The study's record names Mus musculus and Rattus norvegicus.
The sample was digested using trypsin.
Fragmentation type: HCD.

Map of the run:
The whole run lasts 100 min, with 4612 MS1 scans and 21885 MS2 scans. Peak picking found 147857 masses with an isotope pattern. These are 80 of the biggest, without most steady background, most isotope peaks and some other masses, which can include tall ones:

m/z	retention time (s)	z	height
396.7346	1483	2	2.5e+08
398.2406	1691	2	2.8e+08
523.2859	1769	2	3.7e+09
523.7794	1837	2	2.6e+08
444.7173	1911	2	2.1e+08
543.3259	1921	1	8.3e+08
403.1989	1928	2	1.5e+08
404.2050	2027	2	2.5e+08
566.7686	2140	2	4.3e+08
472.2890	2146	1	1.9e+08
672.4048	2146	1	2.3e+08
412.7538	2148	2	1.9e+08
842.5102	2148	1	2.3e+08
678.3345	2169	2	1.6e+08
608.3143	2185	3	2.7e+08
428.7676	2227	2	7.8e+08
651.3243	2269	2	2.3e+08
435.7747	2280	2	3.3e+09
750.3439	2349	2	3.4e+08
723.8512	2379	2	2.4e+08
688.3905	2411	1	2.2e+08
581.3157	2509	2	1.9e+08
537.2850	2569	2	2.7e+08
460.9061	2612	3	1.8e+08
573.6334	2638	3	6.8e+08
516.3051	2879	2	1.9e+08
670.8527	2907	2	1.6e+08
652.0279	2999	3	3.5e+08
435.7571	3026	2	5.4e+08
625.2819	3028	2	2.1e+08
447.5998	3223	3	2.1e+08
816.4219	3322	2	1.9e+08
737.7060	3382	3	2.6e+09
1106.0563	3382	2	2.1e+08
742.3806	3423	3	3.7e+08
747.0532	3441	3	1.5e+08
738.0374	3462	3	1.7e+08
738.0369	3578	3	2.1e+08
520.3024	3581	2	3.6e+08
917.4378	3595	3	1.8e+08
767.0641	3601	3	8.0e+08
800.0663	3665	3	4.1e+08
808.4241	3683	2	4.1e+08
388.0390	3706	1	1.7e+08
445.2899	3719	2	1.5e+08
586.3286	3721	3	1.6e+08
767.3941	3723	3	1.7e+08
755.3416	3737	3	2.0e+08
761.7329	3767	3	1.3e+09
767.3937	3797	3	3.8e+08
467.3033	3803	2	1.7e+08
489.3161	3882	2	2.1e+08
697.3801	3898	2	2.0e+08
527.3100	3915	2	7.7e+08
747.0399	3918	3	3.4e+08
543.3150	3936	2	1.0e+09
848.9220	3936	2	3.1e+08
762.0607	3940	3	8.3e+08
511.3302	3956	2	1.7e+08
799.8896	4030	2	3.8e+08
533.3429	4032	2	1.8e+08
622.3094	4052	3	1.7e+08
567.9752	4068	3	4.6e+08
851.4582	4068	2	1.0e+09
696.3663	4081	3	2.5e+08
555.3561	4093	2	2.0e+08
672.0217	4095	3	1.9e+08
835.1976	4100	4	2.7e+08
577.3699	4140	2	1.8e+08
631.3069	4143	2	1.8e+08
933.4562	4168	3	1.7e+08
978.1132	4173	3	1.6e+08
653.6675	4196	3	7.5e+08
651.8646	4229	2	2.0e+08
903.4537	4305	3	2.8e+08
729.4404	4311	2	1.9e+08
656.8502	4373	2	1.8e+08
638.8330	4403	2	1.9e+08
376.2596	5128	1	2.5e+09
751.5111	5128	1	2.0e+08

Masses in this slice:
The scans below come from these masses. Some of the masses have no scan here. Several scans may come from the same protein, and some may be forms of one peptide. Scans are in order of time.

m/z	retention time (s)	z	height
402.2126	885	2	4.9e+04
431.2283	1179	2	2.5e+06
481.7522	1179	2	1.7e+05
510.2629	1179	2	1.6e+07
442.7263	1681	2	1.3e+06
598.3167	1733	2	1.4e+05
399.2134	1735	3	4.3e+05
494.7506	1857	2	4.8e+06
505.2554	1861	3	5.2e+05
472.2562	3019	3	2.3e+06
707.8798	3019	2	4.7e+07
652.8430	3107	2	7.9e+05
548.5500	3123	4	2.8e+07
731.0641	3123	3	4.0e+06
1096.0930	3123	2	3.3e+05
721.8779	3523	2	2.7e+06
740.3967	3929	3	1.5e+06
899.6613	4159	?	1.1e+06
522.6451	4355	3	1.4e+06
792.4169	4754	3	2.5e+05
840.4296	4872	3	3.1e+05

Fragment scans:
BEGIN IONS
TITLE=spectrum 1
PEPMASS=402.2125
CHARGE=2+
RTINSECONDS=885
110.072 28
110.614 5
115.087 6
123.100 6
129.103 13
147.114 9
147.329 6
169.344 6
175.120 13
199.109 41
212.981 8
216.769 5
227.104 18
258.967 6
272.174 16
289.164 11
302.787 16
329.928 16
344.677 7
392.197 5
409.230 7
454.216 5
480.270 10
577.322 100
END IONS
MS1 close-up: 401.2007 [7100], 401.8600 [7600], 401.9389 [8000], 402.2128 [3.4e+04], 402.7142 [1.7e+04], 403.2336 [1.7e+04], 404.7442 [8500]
Hits:
#1 PEPAHPR 0.99
Peak assignments: y5 (577.322); a2 (199.109); immonium H (110.072); b2 (227.104); y2 (272.174); y1 (175.120); y5^2 (289.164); y4 (480.270); y3 (409.230)

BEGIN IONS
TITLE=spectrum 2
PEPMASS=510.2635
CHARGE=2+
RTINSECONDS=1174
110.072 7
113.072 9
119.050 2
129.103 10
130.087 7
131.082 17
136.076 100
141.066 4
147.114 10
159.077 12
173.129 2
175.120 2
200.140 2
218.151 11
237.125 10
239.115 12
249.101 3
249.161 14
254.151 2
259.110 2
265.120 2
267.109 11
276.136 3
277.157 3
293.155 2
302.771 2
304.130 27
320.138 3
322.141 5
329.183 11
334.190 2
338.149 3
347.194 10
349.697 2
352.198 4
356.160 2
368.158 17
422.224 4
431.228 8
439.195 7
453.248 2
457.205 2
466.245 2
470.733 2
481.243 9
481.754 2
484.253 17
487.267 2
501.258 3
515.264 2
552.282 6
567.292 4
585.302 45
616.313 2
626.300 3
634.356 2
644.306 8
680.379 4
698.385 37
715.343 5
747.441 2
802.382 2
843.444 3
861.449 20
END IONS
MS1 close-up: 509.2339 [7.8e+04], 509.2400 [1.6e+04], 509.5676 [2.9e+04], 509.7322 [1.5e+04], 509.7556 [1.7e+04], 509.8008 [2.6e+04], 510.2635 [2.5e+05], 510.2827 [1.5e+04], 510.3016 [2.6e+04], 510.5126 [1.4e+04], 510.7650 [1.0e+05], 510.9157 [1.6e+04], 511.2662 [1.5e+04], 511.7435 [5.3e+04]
Hits:
#1 GTYLTHEAK 0.99
Peak assignments: immonium Y (136.076); y5 (585.302); y6 (698.385); b3-H2O (304.130); y7 (861.449); a2 (131.082); y4 (484.253); int. THE (368.158); int. YL-CO (249.161); b2 (159.077); int. TH (239.115); int. HE (267.109); y2 (218.151); y3-H2O (329.183); y1 (147.114); y1-H2O (129.103); y3 (347.194); int. TY-CO (237.125); int. LTHE (481.243); y7^2 (431.228); immonium H (110.072); y1-NH3 (130.087); int. THEA (439.195); b3 (322.141); b2-H2O (141.066); y7-H2O^2 (422.224); int. LTH (352.198); y6-H2O (680.379); y5-H2O (567.292); int. YL (277.157); int. HEA-H2O (320.138); y7-H2O (843.444); int. HEA (338.149); int. HE-H2O (249.101); prec-H2O^2 (501.258); y4-H2O (466.245); y6^2 (349.697); int. YLTH (515.264); b7 (802.382); y5^2 (293.155); int. TY (265.120); int. LTH-H2O (334.190); y8^2 (481.754); y2-H2O (200.140)

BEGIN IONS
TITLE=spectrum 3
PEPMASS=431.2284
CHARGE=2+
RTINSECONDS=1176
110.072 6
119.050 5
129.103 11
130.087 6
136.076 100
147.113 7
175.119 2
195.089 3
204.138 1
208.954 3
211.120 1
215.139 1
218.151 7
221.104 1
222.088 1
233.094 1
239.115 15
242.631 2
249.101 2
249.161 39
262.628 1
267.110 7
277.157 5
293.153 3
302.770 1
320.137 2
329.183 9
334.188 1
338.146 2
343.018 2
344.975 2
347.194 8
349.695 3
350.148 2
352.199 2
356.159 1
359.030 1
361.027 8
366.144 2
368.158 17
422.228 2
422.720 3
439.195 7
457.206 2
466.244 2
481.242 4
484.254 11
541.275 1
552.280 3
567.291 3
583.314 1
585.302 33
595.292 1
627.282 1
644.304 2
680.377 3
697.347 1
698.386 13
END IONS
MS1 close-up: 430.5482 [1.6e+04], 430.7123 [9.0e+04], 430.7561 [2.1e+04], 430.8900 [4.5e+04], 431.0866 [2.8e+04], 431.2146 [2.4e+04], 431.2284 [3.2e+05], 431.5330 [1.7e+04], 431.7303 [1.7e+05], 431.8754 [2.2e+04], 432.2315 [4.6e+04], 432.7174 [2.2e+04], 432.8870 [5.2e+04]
Compared with scan 2, this peptide measures about 158.07 Da lighter. The two peak together, so the shorter may have broken off the longer in the ion source. Shared peaks include scan 2's y1, y2, y3, y4, y5, y5^2, y6 and y6^2. Shifted by that mass: scan 2's b7 to 644.304 (b5 here).
Hits:
#1 YLTHEAK 0.99
Peak assignments: immonium Y (136.076); a2 (249.161); y5 (585.302); int. THE (368.158); int. TH (239.115); y6 (698.386); y4 (484.254); y1-H2O (129.103); y3-H2O (329.183); y3 (347.194); int. THEA (439.195); y2 (218.151); int. HE (267.110); y1 (147.113); immonium H (110.072); y1-NH3 (130.087); b2 (277.157); int. LTHE (481.242); y6-H2O (680.377); y5^2 (293.153); y6^2 (349.695); prec-NH3^2 (422.720); y5-H2O (567.291); int. LTH (352.199); int. HEA (338.146); int. HE-H2O (249.101); prec-H2O^2 (422.228); y4^2 (242.631); int. THE-H2O (350.148); int. HEA-H2O (320.137); b5 (644.304); y4-H2O (466.244); int. TH-CO (211.120); int. TH-H2O (221.104); int. LTH-H2O (334.188); int. LT (215.139)

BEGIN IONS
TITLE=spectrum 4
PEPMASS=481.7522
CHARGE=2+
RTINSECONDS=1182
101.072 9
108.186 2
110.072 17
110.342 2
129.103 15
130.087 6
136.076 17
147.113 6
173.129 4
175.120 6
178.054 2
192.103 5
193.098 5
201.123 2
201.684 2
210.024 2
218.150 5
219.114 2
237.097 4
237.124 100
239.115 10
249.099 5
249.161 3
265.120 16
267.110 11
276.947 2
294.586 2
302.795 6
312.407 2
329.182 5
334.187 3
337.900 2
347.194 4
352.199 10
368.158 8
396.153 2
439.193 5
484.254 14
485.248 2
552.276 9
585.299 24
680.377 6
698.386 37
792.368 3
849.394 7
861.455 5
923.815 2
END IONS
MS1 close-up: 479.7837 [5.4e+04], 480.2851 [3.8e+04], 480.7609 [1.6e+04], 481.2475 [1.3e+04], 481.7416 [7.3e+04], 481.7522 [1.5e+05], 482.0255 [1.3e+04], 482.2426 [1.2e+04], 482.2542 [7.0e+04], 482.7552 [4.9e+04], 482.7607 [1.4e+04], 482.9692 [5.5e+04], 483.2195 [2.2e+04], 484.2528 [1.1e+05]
Relative to scan 2, the neutral mass is about 57.02 Da lighter. The two peak together, so the shorter may have broken off the longer in the ion source. Recurring here: scan 2's y1, y2, y3, y4, y5, y6 and y7. Shifted by that mass: scan 2's b3 to 265.120 (b2 here).
Hits:
#1 TYLTHEAK 0.99
Peak assignments: a2 (237.124); y6 (698.386); y5 (585.299); immonium H (110.072); immonium Y (136.076); b2 (265.120); y1-H2O (129.103); y4 (484.254); int. HE (267.110); int. LTH (352.199); int. TH (239.115); int. THE (368.158); y6-H2O (680.377); y1-NH3 (130.087); y1 (147.113); int. HE-H2O (249.099); y7 (861.455); y3-H2O (329.182); y2 (218.150); int. THEA (439.193); y3 (347.194); int. LTH-H2O (334.187); y2-NH3 (201.123)

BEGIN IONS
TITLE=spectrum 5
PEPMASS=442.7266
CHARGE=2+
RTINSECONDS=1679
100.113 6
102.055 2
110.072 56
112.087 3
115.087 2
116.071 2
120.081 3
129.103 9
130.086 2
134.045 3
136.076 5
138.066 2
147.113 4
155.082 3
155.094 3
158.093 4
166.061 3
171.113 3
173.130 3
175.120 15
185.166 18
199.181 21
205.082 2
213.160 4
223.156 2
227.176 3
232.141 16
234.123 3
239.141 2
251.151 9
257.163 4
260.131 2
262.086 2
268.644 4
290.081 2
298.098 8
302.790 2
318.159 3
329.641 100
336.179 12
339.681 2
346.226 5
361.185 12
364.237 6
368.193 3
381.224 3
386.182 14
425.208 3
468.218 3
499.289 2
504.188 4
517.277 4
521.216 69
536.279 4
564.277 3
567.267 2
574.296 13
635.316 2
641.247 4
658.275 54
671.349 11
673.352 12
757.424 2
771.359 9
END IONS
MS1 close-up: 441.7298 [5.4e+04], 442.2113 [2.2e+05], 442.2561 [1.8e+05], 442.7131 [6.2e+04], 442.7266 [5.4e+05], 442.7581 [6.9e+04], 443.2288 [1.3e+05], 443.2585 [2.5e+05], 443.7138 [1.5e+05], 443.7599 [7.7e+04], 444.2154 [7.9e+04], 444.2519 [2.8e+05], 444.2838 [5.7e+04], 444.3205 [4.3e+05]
Hits:
#1 LLHC[+57.0215]EGR 0.99
Peak assignments: y5^2 (329.641); y4 (521.216); immonium H (110.072); y5 (658.275); a2 (199.181); y2 (232.141); y1 (175.120); y6^2 (386.182); y3 (361.185); y6 (771.359); int. LH (251.151); int. HC[+57.0215] (298.098); b3 (364.237); b3-H2O (346.226); y1-NH3 (158.093); y5-NH3 (641.247); y4-NH3 (504.188); b2 (227.176); immonium R-NH3 (112.087); int. LH-CO (223.156); int. C[+57.0215]E (290.081); immonium E (102.055); int. C[+57.0215]E-CO (262.086)

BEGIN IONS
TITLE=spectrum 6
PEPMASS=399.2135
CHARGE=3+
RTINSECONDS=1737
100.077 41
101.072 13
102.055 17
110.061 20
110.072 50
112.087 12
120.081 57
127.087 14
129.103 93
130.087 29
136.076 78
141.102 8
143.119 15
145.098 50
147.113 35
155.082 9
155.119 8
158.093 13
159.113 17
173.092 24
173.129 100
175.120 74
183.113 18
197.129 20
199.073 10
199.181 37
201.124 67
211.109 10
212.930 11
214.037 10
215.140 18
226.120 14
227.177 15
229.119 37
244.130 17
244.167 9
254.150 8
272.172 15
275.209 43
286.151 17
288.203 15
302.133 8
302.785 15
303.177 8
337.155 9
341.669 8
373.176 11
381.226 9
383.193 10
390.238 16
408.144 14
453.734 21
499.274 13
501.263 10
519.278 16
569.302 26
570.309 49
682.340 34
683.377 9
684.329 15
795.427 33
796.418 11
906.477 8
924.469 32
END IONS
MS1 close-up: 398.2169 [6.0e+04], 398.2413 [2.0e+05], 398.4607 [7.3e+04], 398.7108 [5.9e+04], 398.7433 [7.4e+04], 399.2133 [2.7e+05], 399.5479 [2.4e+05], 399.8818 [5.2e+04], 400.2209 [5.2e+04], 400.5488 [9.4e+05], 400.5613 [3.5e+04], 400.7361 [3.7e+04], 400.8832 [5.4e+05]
Hits:
#1 ATVELYEDKK 0.99
Peak assignments: y1-H2O (129.103); immonium Y (136.076); a2 (145.098); y2 (275.209); y1 (147.113); y5 (682.340); y6 (795.427); y7 (924.469); y1-NH3 (130.087); b2 (173.092); y7-H2O^2 (453.734); immonium E (102.055); y4 (519.278); y3 (390.238); int. YED (408.144); b4-H2O (383.193); y4-H2O (501.263); b2-H2O (155.082); a3 (244.167); b3-H2O (254.150); y5^2 (341.669)

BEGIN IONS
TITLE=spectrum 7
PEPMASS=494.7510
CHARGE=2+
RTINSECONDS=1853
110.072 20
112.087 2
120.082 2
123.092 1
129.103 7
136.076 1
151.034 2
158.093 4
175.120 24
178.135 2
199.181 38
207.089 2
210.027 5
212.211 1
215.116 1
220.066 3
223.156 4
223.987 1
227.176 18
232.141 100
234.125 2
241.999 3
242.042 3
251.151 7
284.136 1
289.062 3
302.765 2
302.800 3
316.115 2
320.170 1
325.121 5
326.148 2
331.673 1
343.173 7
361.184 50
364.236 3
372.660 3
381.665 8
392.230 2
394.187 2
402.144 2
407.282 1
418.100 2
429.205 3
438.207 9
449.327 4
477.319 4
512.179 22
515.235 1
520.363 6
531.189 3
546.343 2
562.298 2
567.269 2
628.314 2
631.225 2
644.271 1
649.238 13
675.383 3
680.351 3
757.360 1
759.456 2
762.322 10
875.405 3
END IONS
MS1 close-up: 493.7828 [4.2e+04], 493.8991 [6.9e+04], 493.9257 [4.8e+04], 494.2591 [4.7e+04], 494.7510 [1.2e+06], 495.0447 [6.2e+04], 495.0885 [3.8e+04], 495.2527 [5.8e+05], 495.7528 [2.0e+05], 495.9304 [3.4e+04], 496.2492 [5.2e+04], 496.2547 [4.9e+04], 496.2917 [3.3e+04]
Compared with scan 5, this peptide measures about 104.05 Da heavier. Recurring here: that scan's b2, y1, y2 and y3. Shifted by that mass, divided by the ion's charge: scan 5's y5 to 762.322 (y6 here), y5^2 to 381.665 (y6^2 here), y6 to 875.405 (y7 here), y6^2 to 438.207 (y7^2 here).
Hits:
#1 LLLHC[+47.9847]EGR 0.90
Peak assignments: y2 (232.141); y3 (361.184); a2 (199.181); y1 (175.120); y4 (512.179); immonium H (110.072); b2 (227.176); y5 (649.238); y6 (762.322); y7^2 (438.207); y6^2 (381.665); int. LH (251.151); y3-H2O (343.173); y5^2 (325.121); a4 (449.327); y1-NH3 (158.093); b4 (477.319); int. LH-CO (223.156); y7-H2O^2 (429.205); int. LLH (364.236); y6-H2O^2 (372.660); int. LHC[+47.9847]E (531.189); y7 (875.405); int. HC[+47.9847] (289.062); b5 (628.314); y5-H2O (631.225); immonium R-NH3 (112.087); int. LHC[+47.9847] (402.144); y5-H2O^2 (316.115); y2-NH3 (215.116); b6 (757.360)

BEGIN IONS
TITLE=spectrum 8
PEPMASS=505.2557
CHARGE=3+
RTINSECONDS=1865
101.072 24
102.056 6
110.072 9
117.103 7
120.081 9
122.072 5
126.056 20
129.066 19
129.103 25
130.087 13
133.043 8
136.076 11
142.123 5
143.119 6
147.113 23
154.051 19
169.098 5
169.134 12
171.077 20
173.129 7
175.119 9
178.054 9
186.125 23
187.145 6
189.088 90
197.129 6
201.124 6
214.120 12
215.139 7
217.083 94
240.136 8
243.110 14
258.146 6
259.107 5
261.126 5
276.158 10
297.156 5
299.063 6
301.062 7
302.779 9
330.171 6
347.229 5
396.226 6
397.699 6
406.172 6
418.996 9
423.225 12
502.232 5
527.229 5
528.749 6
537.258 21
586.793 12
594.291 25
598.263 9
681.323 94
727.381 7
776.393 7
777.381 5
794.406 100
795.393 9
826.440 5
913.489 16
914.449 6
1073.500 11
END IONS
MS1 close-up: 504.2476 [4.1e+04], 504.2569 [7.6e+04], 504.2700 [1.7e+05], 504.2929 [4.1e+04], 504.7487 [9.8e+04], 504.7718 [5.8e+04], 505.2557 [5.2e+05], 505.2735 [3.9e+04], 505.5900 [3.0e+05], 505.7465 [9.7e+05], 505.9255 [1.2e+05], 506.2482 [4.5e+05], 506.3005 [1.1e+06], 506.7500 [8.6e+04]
Hits:
#1 GANVVC[+57.0215]SVNHESLK 0.99
Peak assignments: y1-H2O (129.103); a2 (101.072); y1 (147.113); y9^2 (537.258); b2 (129.066); y8 (913.489); b3 (243.110); y1-NH3 (130.087); y10^2 (586.793); y9 (1073.500); immonium H (110.072); immonium C(cam) (133.043); y6 (727.381); y9-NH3^2 (528.749); immonium E (102.056); y7 (826.440); y3 (347.229)

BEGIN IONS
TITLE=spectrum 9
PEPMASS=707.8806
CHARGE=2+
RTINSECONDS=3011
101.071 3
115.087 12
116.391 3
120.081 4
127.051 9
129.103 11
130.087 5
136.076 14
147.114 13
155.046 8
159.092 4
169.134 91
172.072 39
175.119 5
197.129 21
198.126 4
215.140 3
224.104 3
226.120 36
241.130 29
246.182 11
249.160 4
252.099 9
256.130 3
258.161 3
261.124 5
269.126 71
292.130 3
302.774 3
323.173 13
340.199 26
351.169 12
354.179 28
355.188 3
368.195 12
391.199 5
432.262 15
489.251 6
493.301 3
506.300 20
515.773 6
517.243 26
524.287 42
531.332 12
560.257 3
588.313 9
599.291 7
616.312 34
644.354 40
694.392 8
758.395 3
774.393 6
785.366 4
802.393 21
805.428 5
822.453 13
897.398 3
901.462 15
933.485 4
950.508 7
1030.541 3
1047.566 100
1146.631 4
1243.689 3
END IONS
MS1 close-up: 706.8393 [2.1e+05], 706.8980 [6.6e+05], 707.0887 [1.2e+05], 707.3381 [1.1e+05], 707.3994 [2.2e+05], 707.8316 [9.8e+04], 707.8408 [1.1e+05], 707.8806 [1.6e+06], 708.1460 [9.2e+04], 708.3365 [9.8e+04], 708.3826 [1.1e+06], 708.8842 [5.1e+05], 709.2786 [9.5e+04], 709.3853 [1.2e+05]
Hits:
#1 GNPVPQQYVWVK 0.99
Peak assignments: y8 (1047.566); int. PV-CO (169.134); b3 (269.126); y8^2 (524.287); b2 (172.072); int. PQ (226.120); int. PQQYV (616.312); a3 (241.130); int. PQQ (354.179); int. PQQY (517.243); a4 (340.199); int. PV (197.129); int. PQQYVW (802.393); y3 (432.262); immonium Y (136.076); y1 (147.114); y6 (822.453); b4 (368.195); y4 (531.332); b4-NH3 (351.169); y1-H2O (129.103); y2 (246.182); b3-NH3 (252.099); b2-NH3 (155.046); y5 (694.392); y7 (950.508); y8-NH3^2 (515.773); y1-NH3 (130.087); y6-NH3 (805.428); int. QYV (391.199); immonium W (159.092); int. PQ-CO (198.126); y7-NH3 (933.485); y9 (1146.631); immonium Q (101.071); y10 (1243.689); y8-NH3 (1030.541); int. QY (292.130)

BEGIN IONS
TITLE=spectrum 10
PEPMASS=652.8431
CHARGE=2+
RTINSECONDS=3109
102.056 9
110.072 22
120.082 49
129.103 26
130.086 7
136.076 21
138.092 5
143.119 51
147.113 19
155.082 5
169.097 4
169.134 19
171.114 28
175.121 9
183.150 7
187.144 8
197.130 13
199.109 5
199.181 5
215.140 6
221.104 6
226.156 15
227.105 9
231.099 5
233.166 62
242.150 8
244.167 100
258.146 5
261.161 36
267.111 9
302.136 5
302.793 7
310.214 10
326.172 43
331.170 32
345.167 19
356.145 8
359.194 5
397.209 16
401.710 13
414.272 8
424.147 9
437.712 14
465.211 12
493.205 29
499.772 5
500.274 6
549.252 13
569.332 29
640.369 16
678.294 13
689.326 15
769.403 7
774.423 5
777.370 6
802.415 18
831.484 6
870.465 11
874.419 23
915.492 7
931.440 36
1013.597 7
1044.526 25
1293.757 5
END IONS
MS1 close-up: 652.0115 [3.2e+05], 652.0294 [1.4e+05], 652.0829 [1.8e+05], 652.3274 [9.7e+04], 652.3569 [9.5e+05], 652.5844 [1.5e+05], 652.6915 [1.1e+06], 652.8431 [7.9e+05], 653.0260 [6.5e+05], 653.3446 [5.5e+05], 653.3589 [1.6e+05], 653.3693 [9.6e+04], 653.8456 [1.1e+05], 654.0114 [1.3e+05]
Hits:
#1 FLLGPVEGSEEK 0.99
Peak assignments: a2 (233.166); immonium F (120.082); int. PVE (326.172); y9 (931.440); b2 (261.161); y1-H2O (129.103); y10 (1044.526); y8 (874.419); y1 (147.113); y8^2 (437.712); y6 (678.294); y5 (549.252); immonium E (102.056); y1-NH3 (130.086); y7 (777.370); y2-H2O (258.146)

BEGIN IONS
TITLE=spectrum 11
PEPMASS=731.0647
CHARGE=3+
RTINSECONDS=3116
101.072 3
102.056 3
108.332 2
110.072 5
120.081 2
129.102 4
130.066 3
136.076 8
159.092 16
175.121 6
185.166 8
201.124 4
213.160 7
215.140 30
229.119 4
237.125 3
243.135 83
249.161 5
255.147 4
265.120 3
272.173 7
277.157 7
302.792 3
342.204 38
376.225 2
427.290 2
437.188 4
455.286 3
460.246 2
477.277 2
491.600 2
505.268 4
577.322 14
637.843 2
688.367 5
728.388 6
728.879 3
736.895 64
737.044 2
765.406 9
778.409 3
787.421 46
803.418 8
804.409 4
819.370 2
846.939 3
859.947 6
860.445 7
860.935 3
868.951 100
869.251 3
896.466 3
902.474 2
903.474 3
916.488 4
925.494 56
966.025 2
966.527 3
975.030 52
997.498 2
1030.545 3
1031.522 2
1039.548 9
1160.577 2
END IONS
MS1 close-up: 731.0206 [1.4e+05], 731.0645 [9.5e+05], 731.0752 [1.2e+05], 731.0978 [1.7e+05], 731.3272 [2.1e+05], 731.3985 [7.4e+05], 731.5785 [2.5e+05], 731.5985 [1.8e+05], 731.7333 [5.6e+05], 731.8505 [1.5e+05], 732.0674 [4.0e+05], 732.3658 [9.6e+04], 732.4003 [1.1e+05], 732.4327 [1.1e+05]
Compared with scan 1, the neutral mass is about 1387.76 Da heavier. Shared peaks include that scan's y1, y2 and y5.
Hits:
#1 IEVLYTPTAMIRPEPAHPR 0.99
Peak assignments: y15^2 (868.951); b2 (243.135); y13^2 (736.895); y16^2 (925.494); y17^2 (975.030); y14^2 (787.421); b3 (342.204); a2 (215.140); y5 (577.322); y18^2 (1039.548); int. VL-CO (185.166); immonium Y (136.076); y7 (803.418); y2 (272.173); int. LY (277.157); y15-NH3^2 (860.445); int. VL (213.160); y1 (175.121); y13-NH3^2 (728.388); y15-H2O^2 (859.947); immonium H (110.072); y12^2 (688.367); int. LY-CO (249.161); y16-H2O^2 (916.488); int. EV-CO (201.124); y2-NH3 (255.147); int. EV (229.119); int. EVLY (505.268); y17-H2O^2 M+1 (966.527); y18-H2O^2 (1030.545); y14-H2O^2 (778.409); int. YT (265.120); immonium E (102.056); int. YT-CO (237.125); b4 (455.286); a4 (427.290); y17-H2O^2 (966.025); int. VLY (376.225); y11^2 (637.843)

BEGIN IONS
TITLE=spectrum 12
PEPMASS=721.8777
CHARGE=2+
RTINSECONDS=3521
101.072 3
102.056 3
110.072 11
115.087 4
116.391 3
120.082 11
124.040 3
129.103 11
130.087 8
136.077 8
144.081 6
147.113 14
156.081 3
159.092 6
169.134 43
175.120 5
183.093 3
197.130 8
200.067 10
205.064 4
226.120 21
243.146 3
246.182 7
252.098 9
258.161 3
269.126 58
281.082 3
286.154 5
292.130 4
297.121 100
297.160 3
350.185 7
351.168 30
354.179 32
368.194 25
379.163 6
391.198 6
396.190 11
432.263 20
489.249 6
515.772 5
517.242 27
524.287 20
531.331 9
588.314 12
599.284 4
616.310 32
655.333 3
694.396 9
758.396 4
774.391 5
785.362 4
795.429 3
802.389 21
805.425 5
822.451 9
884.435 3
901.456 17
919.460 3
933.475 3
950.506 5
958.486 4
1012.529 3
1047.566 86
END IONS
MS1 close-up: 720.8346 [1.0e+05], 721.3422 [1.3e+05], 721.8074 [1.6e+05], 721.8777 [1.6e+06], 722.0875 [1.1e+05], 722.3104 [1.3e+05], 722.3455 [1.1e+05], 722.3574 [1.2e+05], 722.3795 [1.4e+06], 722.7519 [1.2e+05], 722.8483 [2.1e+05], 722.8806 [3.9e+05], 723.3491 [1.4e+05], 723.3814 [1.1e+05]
Against scan 9, the neutral mass is about 27.99 Da heavier. Shared peaks include that scan's y2, y3, y4, y5, y6, y7, y8 and y8^2. Shifted by that mass: scan 9's b2 to 200.067, b3 to 297.121, b4 to 396.190.
Hits:
#1 [+27.9949]-GNPVPQQYVWVK 0.85
Peak assignments: b3 (297.121); y8 (1047.566); a3 (269.126); int. PV-CO (169.134); int. PQQ (354.179); int. PQQYV (616.310); int. PQQY (517.242); a4 (368.194); int. PQQYVW (802.389); int. PQ (226.120); y8^2 (524.287); y3 (432.263); y1 (147.113); b4 (396.190); y1-H2O (129.103); b2 (200.067); y5 (694.396); y6 (822.451); y4 (531.331); immonium Y (136.077); int. PV (197.130); y1-NH3 (130.087); y2 (246.182); immonium W (159.092); int. QYV (391.198); b4-NH3 (379.163); y8-NH3^2 (515.772); y6-NH3 (805.425); y7 (950.506); int. VW (286.154); int. QY (292.130); immonium Q (101.072); int. VW-CO (258.161)

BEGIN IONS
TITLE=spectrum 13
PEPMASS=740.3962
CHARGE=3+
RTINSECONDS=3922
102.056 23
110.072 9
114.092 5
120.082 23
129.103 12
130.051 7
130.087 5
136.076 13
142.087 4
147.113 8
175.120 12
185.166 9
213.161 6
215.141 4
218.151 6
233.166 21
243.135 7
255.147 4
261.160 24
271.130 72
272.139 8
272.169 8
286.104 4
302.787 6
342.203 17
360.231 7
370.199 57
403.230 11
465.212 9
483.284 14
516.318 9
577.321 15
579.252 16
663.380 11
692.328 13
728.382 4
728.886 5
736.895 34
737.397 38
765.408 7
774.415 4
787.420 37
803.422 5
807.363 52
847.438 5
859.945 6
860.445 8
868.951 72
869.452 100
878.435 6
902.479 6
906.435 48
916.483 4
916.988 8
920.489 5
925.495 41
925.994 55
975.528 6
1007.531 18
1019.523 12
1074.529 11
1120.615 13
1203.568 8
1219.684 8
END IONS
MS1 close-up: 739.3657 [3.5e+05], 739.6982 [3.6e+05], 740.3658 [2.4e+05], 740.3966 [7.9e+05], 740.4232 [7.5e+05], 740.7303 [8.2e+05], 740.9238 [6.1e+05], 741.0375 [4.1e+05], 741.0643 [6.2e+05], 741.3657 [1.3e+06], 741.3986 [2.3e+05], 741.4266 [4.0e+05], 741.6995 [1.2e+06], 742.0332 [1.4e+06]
Compared with scan 11, this peptide measures about 27.99 Da heavier. Shared peaks include that scan's y1, y2, y5, y7, y13^2, y14^2, y15^2 and y16^2. Moved by the same mass: scan 11's b2 to 271.130, b3 to 370.199, b4 to 483.284.
Hits:
#1 [+27.9949]-IEVLYTPTAMIRPEPAHPR 0.80
Peak assignments: y15^2 M+1 (869.452); y15^2 (868.951); b2 (271.130); b3 (370.199); y16^2 M+1 (925.994); y16^2 (925.495); y13^2 M+1 (737.397); y14^2 (787.420); y13^2 (736.895); immonium E (102.056); a3 (342.203); y5 (577.321); b4 (483.284); immonium Y (136.076); y1 (175.120); immonium H (110.072); int. VL-CO (185.166); y16-NH3^2 (916.988); y15-NH3^2 (860.445); y2 (272.169); a2 (243.135); y15-H2O^2 (859.945); int. VL (213.161); a1 (114.092); y7 (803.422); y13-NH3^2 M+1 (728.886); b1 (142.087); y13-NH3^2 (728.382); y2-NH3 (255.147); y16-H2O^2 (916.483)

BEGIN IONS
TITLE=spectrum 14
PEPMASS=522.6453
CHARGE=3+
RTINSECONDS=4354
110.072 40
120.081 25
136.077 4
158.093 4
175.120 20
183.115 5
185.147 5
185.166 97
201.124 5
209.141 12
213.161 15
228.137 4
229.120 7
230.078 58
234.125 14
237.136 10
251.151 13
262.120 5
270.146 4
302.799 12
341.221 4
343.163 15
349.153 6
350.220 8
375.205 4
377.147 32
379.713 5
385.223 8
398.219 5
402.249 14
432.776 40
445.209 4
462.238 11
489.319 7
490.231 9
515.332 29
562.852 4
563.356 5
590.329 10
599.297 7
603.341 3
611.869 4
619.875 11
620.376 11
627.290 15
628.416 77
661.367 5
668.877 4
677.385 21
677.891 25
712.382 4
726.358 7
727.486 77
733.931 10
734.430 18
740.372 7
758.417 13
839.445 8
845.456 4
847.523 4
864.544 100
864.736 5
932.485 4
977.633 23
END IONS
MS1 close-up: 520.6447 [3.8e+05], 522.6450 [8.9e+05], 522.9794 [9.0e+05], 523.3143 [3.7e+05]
Hits:
#1 VLDNFLHVLINIR 0.99
Peak assignments: y7 (864.544); a2 (185.166); y6 (727.486); y5 (628.416); int. DN (230.078); immonium H (110.072); y7^2 (432.776); int. DNF (377.147); y4 (515.332); immonium F (120.081); y11^2 M+1 (677.891); y8 (977.633); y11^2 (677.385); y1 (175.120); y12^2 M+1 (734.430); int. LDN (343.163); b2 (213.161); y3 (402.249); int. NF-CO (234.125); int. LH (251.151); int. HV-CO (209.141); y10^2 M+1 (620.376); y10^2 (619.875); y12^2 (733.931); int. HV (237.136); int. LDNF (490.231); int. LHV (350.220); y3-NH3 (385.223); b7 (839.445); y8^2 (489.319); int. LD (229.120); int. LD-CO (201.124); int. NF (262.120); y9^2 M+1 (563.356); int. FLH (398.219); y11-NH3^2 (668.877); y9^2 (562.852); int. NFL (375.205); y7-NH3 (847.523); int. IN (228.137); y1-NH3 (158.093); int. LIN (341.221)

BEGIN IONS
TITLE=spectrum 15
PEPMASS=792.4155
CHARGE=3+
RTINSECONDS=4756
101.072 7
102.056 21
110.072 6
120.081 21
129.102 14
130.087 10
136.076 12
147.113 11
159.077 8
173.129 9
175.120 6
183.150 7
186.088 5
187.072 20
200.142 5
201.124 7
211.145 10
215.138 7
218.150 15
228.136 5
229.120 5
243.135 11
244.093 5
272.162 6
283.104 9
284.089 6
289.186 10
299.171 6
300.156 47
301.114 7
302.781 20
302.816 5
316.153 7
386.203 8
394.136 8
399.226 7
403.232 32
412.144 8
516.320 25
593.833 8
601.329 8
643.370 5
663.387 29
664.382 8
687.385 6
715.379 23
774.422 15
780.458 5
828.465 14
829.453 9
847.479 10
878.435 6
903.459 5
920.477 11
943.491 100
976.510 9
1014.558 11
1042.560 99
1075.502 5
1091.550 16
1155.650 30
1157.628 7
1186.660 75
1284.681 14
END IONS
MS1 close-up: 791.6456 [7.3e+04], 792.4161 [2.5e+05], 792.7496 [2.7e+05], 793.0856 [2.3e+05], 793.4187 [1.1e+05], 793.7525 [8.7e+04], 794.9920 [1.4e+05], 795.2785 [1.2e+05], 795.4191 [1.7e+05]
Hits: no peptide assigned

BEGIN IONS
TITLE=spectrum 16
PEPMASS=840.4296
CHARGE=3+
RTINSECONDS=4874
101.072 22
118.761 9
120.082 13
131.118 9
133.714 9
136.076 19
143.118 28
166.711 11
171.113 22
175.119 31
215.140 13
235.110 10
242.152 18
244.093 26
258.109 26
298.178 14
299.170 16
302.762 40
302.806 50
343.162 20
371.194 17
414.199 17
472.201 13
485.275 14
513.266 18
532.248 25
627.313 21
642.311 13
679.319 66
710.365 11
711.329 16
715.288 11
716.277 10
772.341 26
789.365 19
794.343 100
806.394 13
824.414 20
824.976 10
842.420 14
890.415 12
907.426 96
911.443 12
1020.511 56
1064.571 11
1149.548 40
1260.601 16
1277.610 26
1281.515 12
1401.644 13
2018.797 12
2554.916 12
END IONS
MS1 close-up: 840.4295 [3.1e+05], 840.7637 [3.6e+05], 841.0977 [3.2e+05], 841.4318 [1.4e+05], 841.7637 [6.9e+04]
Hits:
#1 AVQDVESLSSLIQEILDFNQDR 0.99
Peak assignments: y6 (794.343); y7 (907.426); y5 (679.319); y8 (1020.511); y9 (1149.548); y1 (175.119); a2 (143.118); int. QE (258.109); y10 (1277.610); int. QD (244.093); y4 (532.248); immonium Q (101.072); b2 (171.113); b8-H2O (824.414); int. VQD (343.162); b5 (513.266); b4 (414.199); int. IQE (371.194); b7-H2O (711.329); b3 (299.170); b8 (842.420); a5 (485.275); b6 (642.311); immonium F (120.082); int. QDVE (472.201); b9-H2O (911.443)

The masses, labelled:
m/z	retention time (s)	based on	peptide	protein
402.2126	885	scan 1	PEPAHPR	Cadm3
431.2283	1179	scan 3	YLTHEAK	Cadm3
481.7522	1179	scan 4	TYLTHEAK	Cadm3
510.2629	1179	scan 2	GTYLTHEAK	Cadm3
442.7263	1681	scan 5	LLHC[+57.0215]EGR	Cadm3
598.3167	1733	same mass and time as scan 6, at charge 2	ATVELYEDKK	Pdk3
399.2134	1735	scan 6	ATVELYEDKK	Pdk3
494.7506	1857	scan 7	LLLHC[+47.9847]EGR	Cadm3
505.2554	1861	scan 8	GANVVC[+57.0215]SVNHESLK	Cadm3
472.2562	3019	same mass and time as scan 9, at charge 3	GNPVPQQYVWVK	Cadm3
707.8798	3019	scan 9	GNPVPQQYVWVK	Cadm3
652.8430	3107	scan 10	FLLGPVEGSEEK	Trub2
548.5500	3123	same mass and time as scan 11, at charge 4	IEVLYTPTAMIRPEPAHPR	Cadm3
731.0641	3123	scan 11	IEVLYTPTAMIRPEPAHPR	Cadm3
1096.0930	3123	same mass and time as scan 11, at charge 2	IEVLYTPTAMIRPEPAHPR	Cadm3
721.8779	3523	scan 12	[+27.9949]-GNPVPQQYVWVK	Cadm3
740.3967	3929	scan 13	[+27.9949]-IEVLYTPTAMIRPEPAHPR (uncertain)	Cadm3, if the peptide is right
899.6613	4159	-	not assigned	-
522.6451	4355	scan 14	VLDNFLHVLINIR	Pdk3
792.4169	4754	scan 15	not assigned	-
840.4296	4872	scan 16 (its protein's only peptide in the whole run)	AVQDVESLSSLIQEILDFNQDR	Rnf14 (rests on one peptide)

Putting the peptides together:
- Scans 1, 2, 3, 4, 5, 7, 8, 9, 11 and 12: 9 peptides of Cell adhesion molecule 3 (Cadm3, Q1WIM3, Rattus norvegicus). These scans cover residues 202-215, 225-243, 248-267 and 358-366 of its 396 residues. Scan 13 may belong here too.
- Scans 6 and 14: 2 peptides of Protein-serine/threonine kinase (Pdk3, A6IPZ9, Rattus norvegicus). These scans cover residues 104-116 and 255-264 of its 415 residues.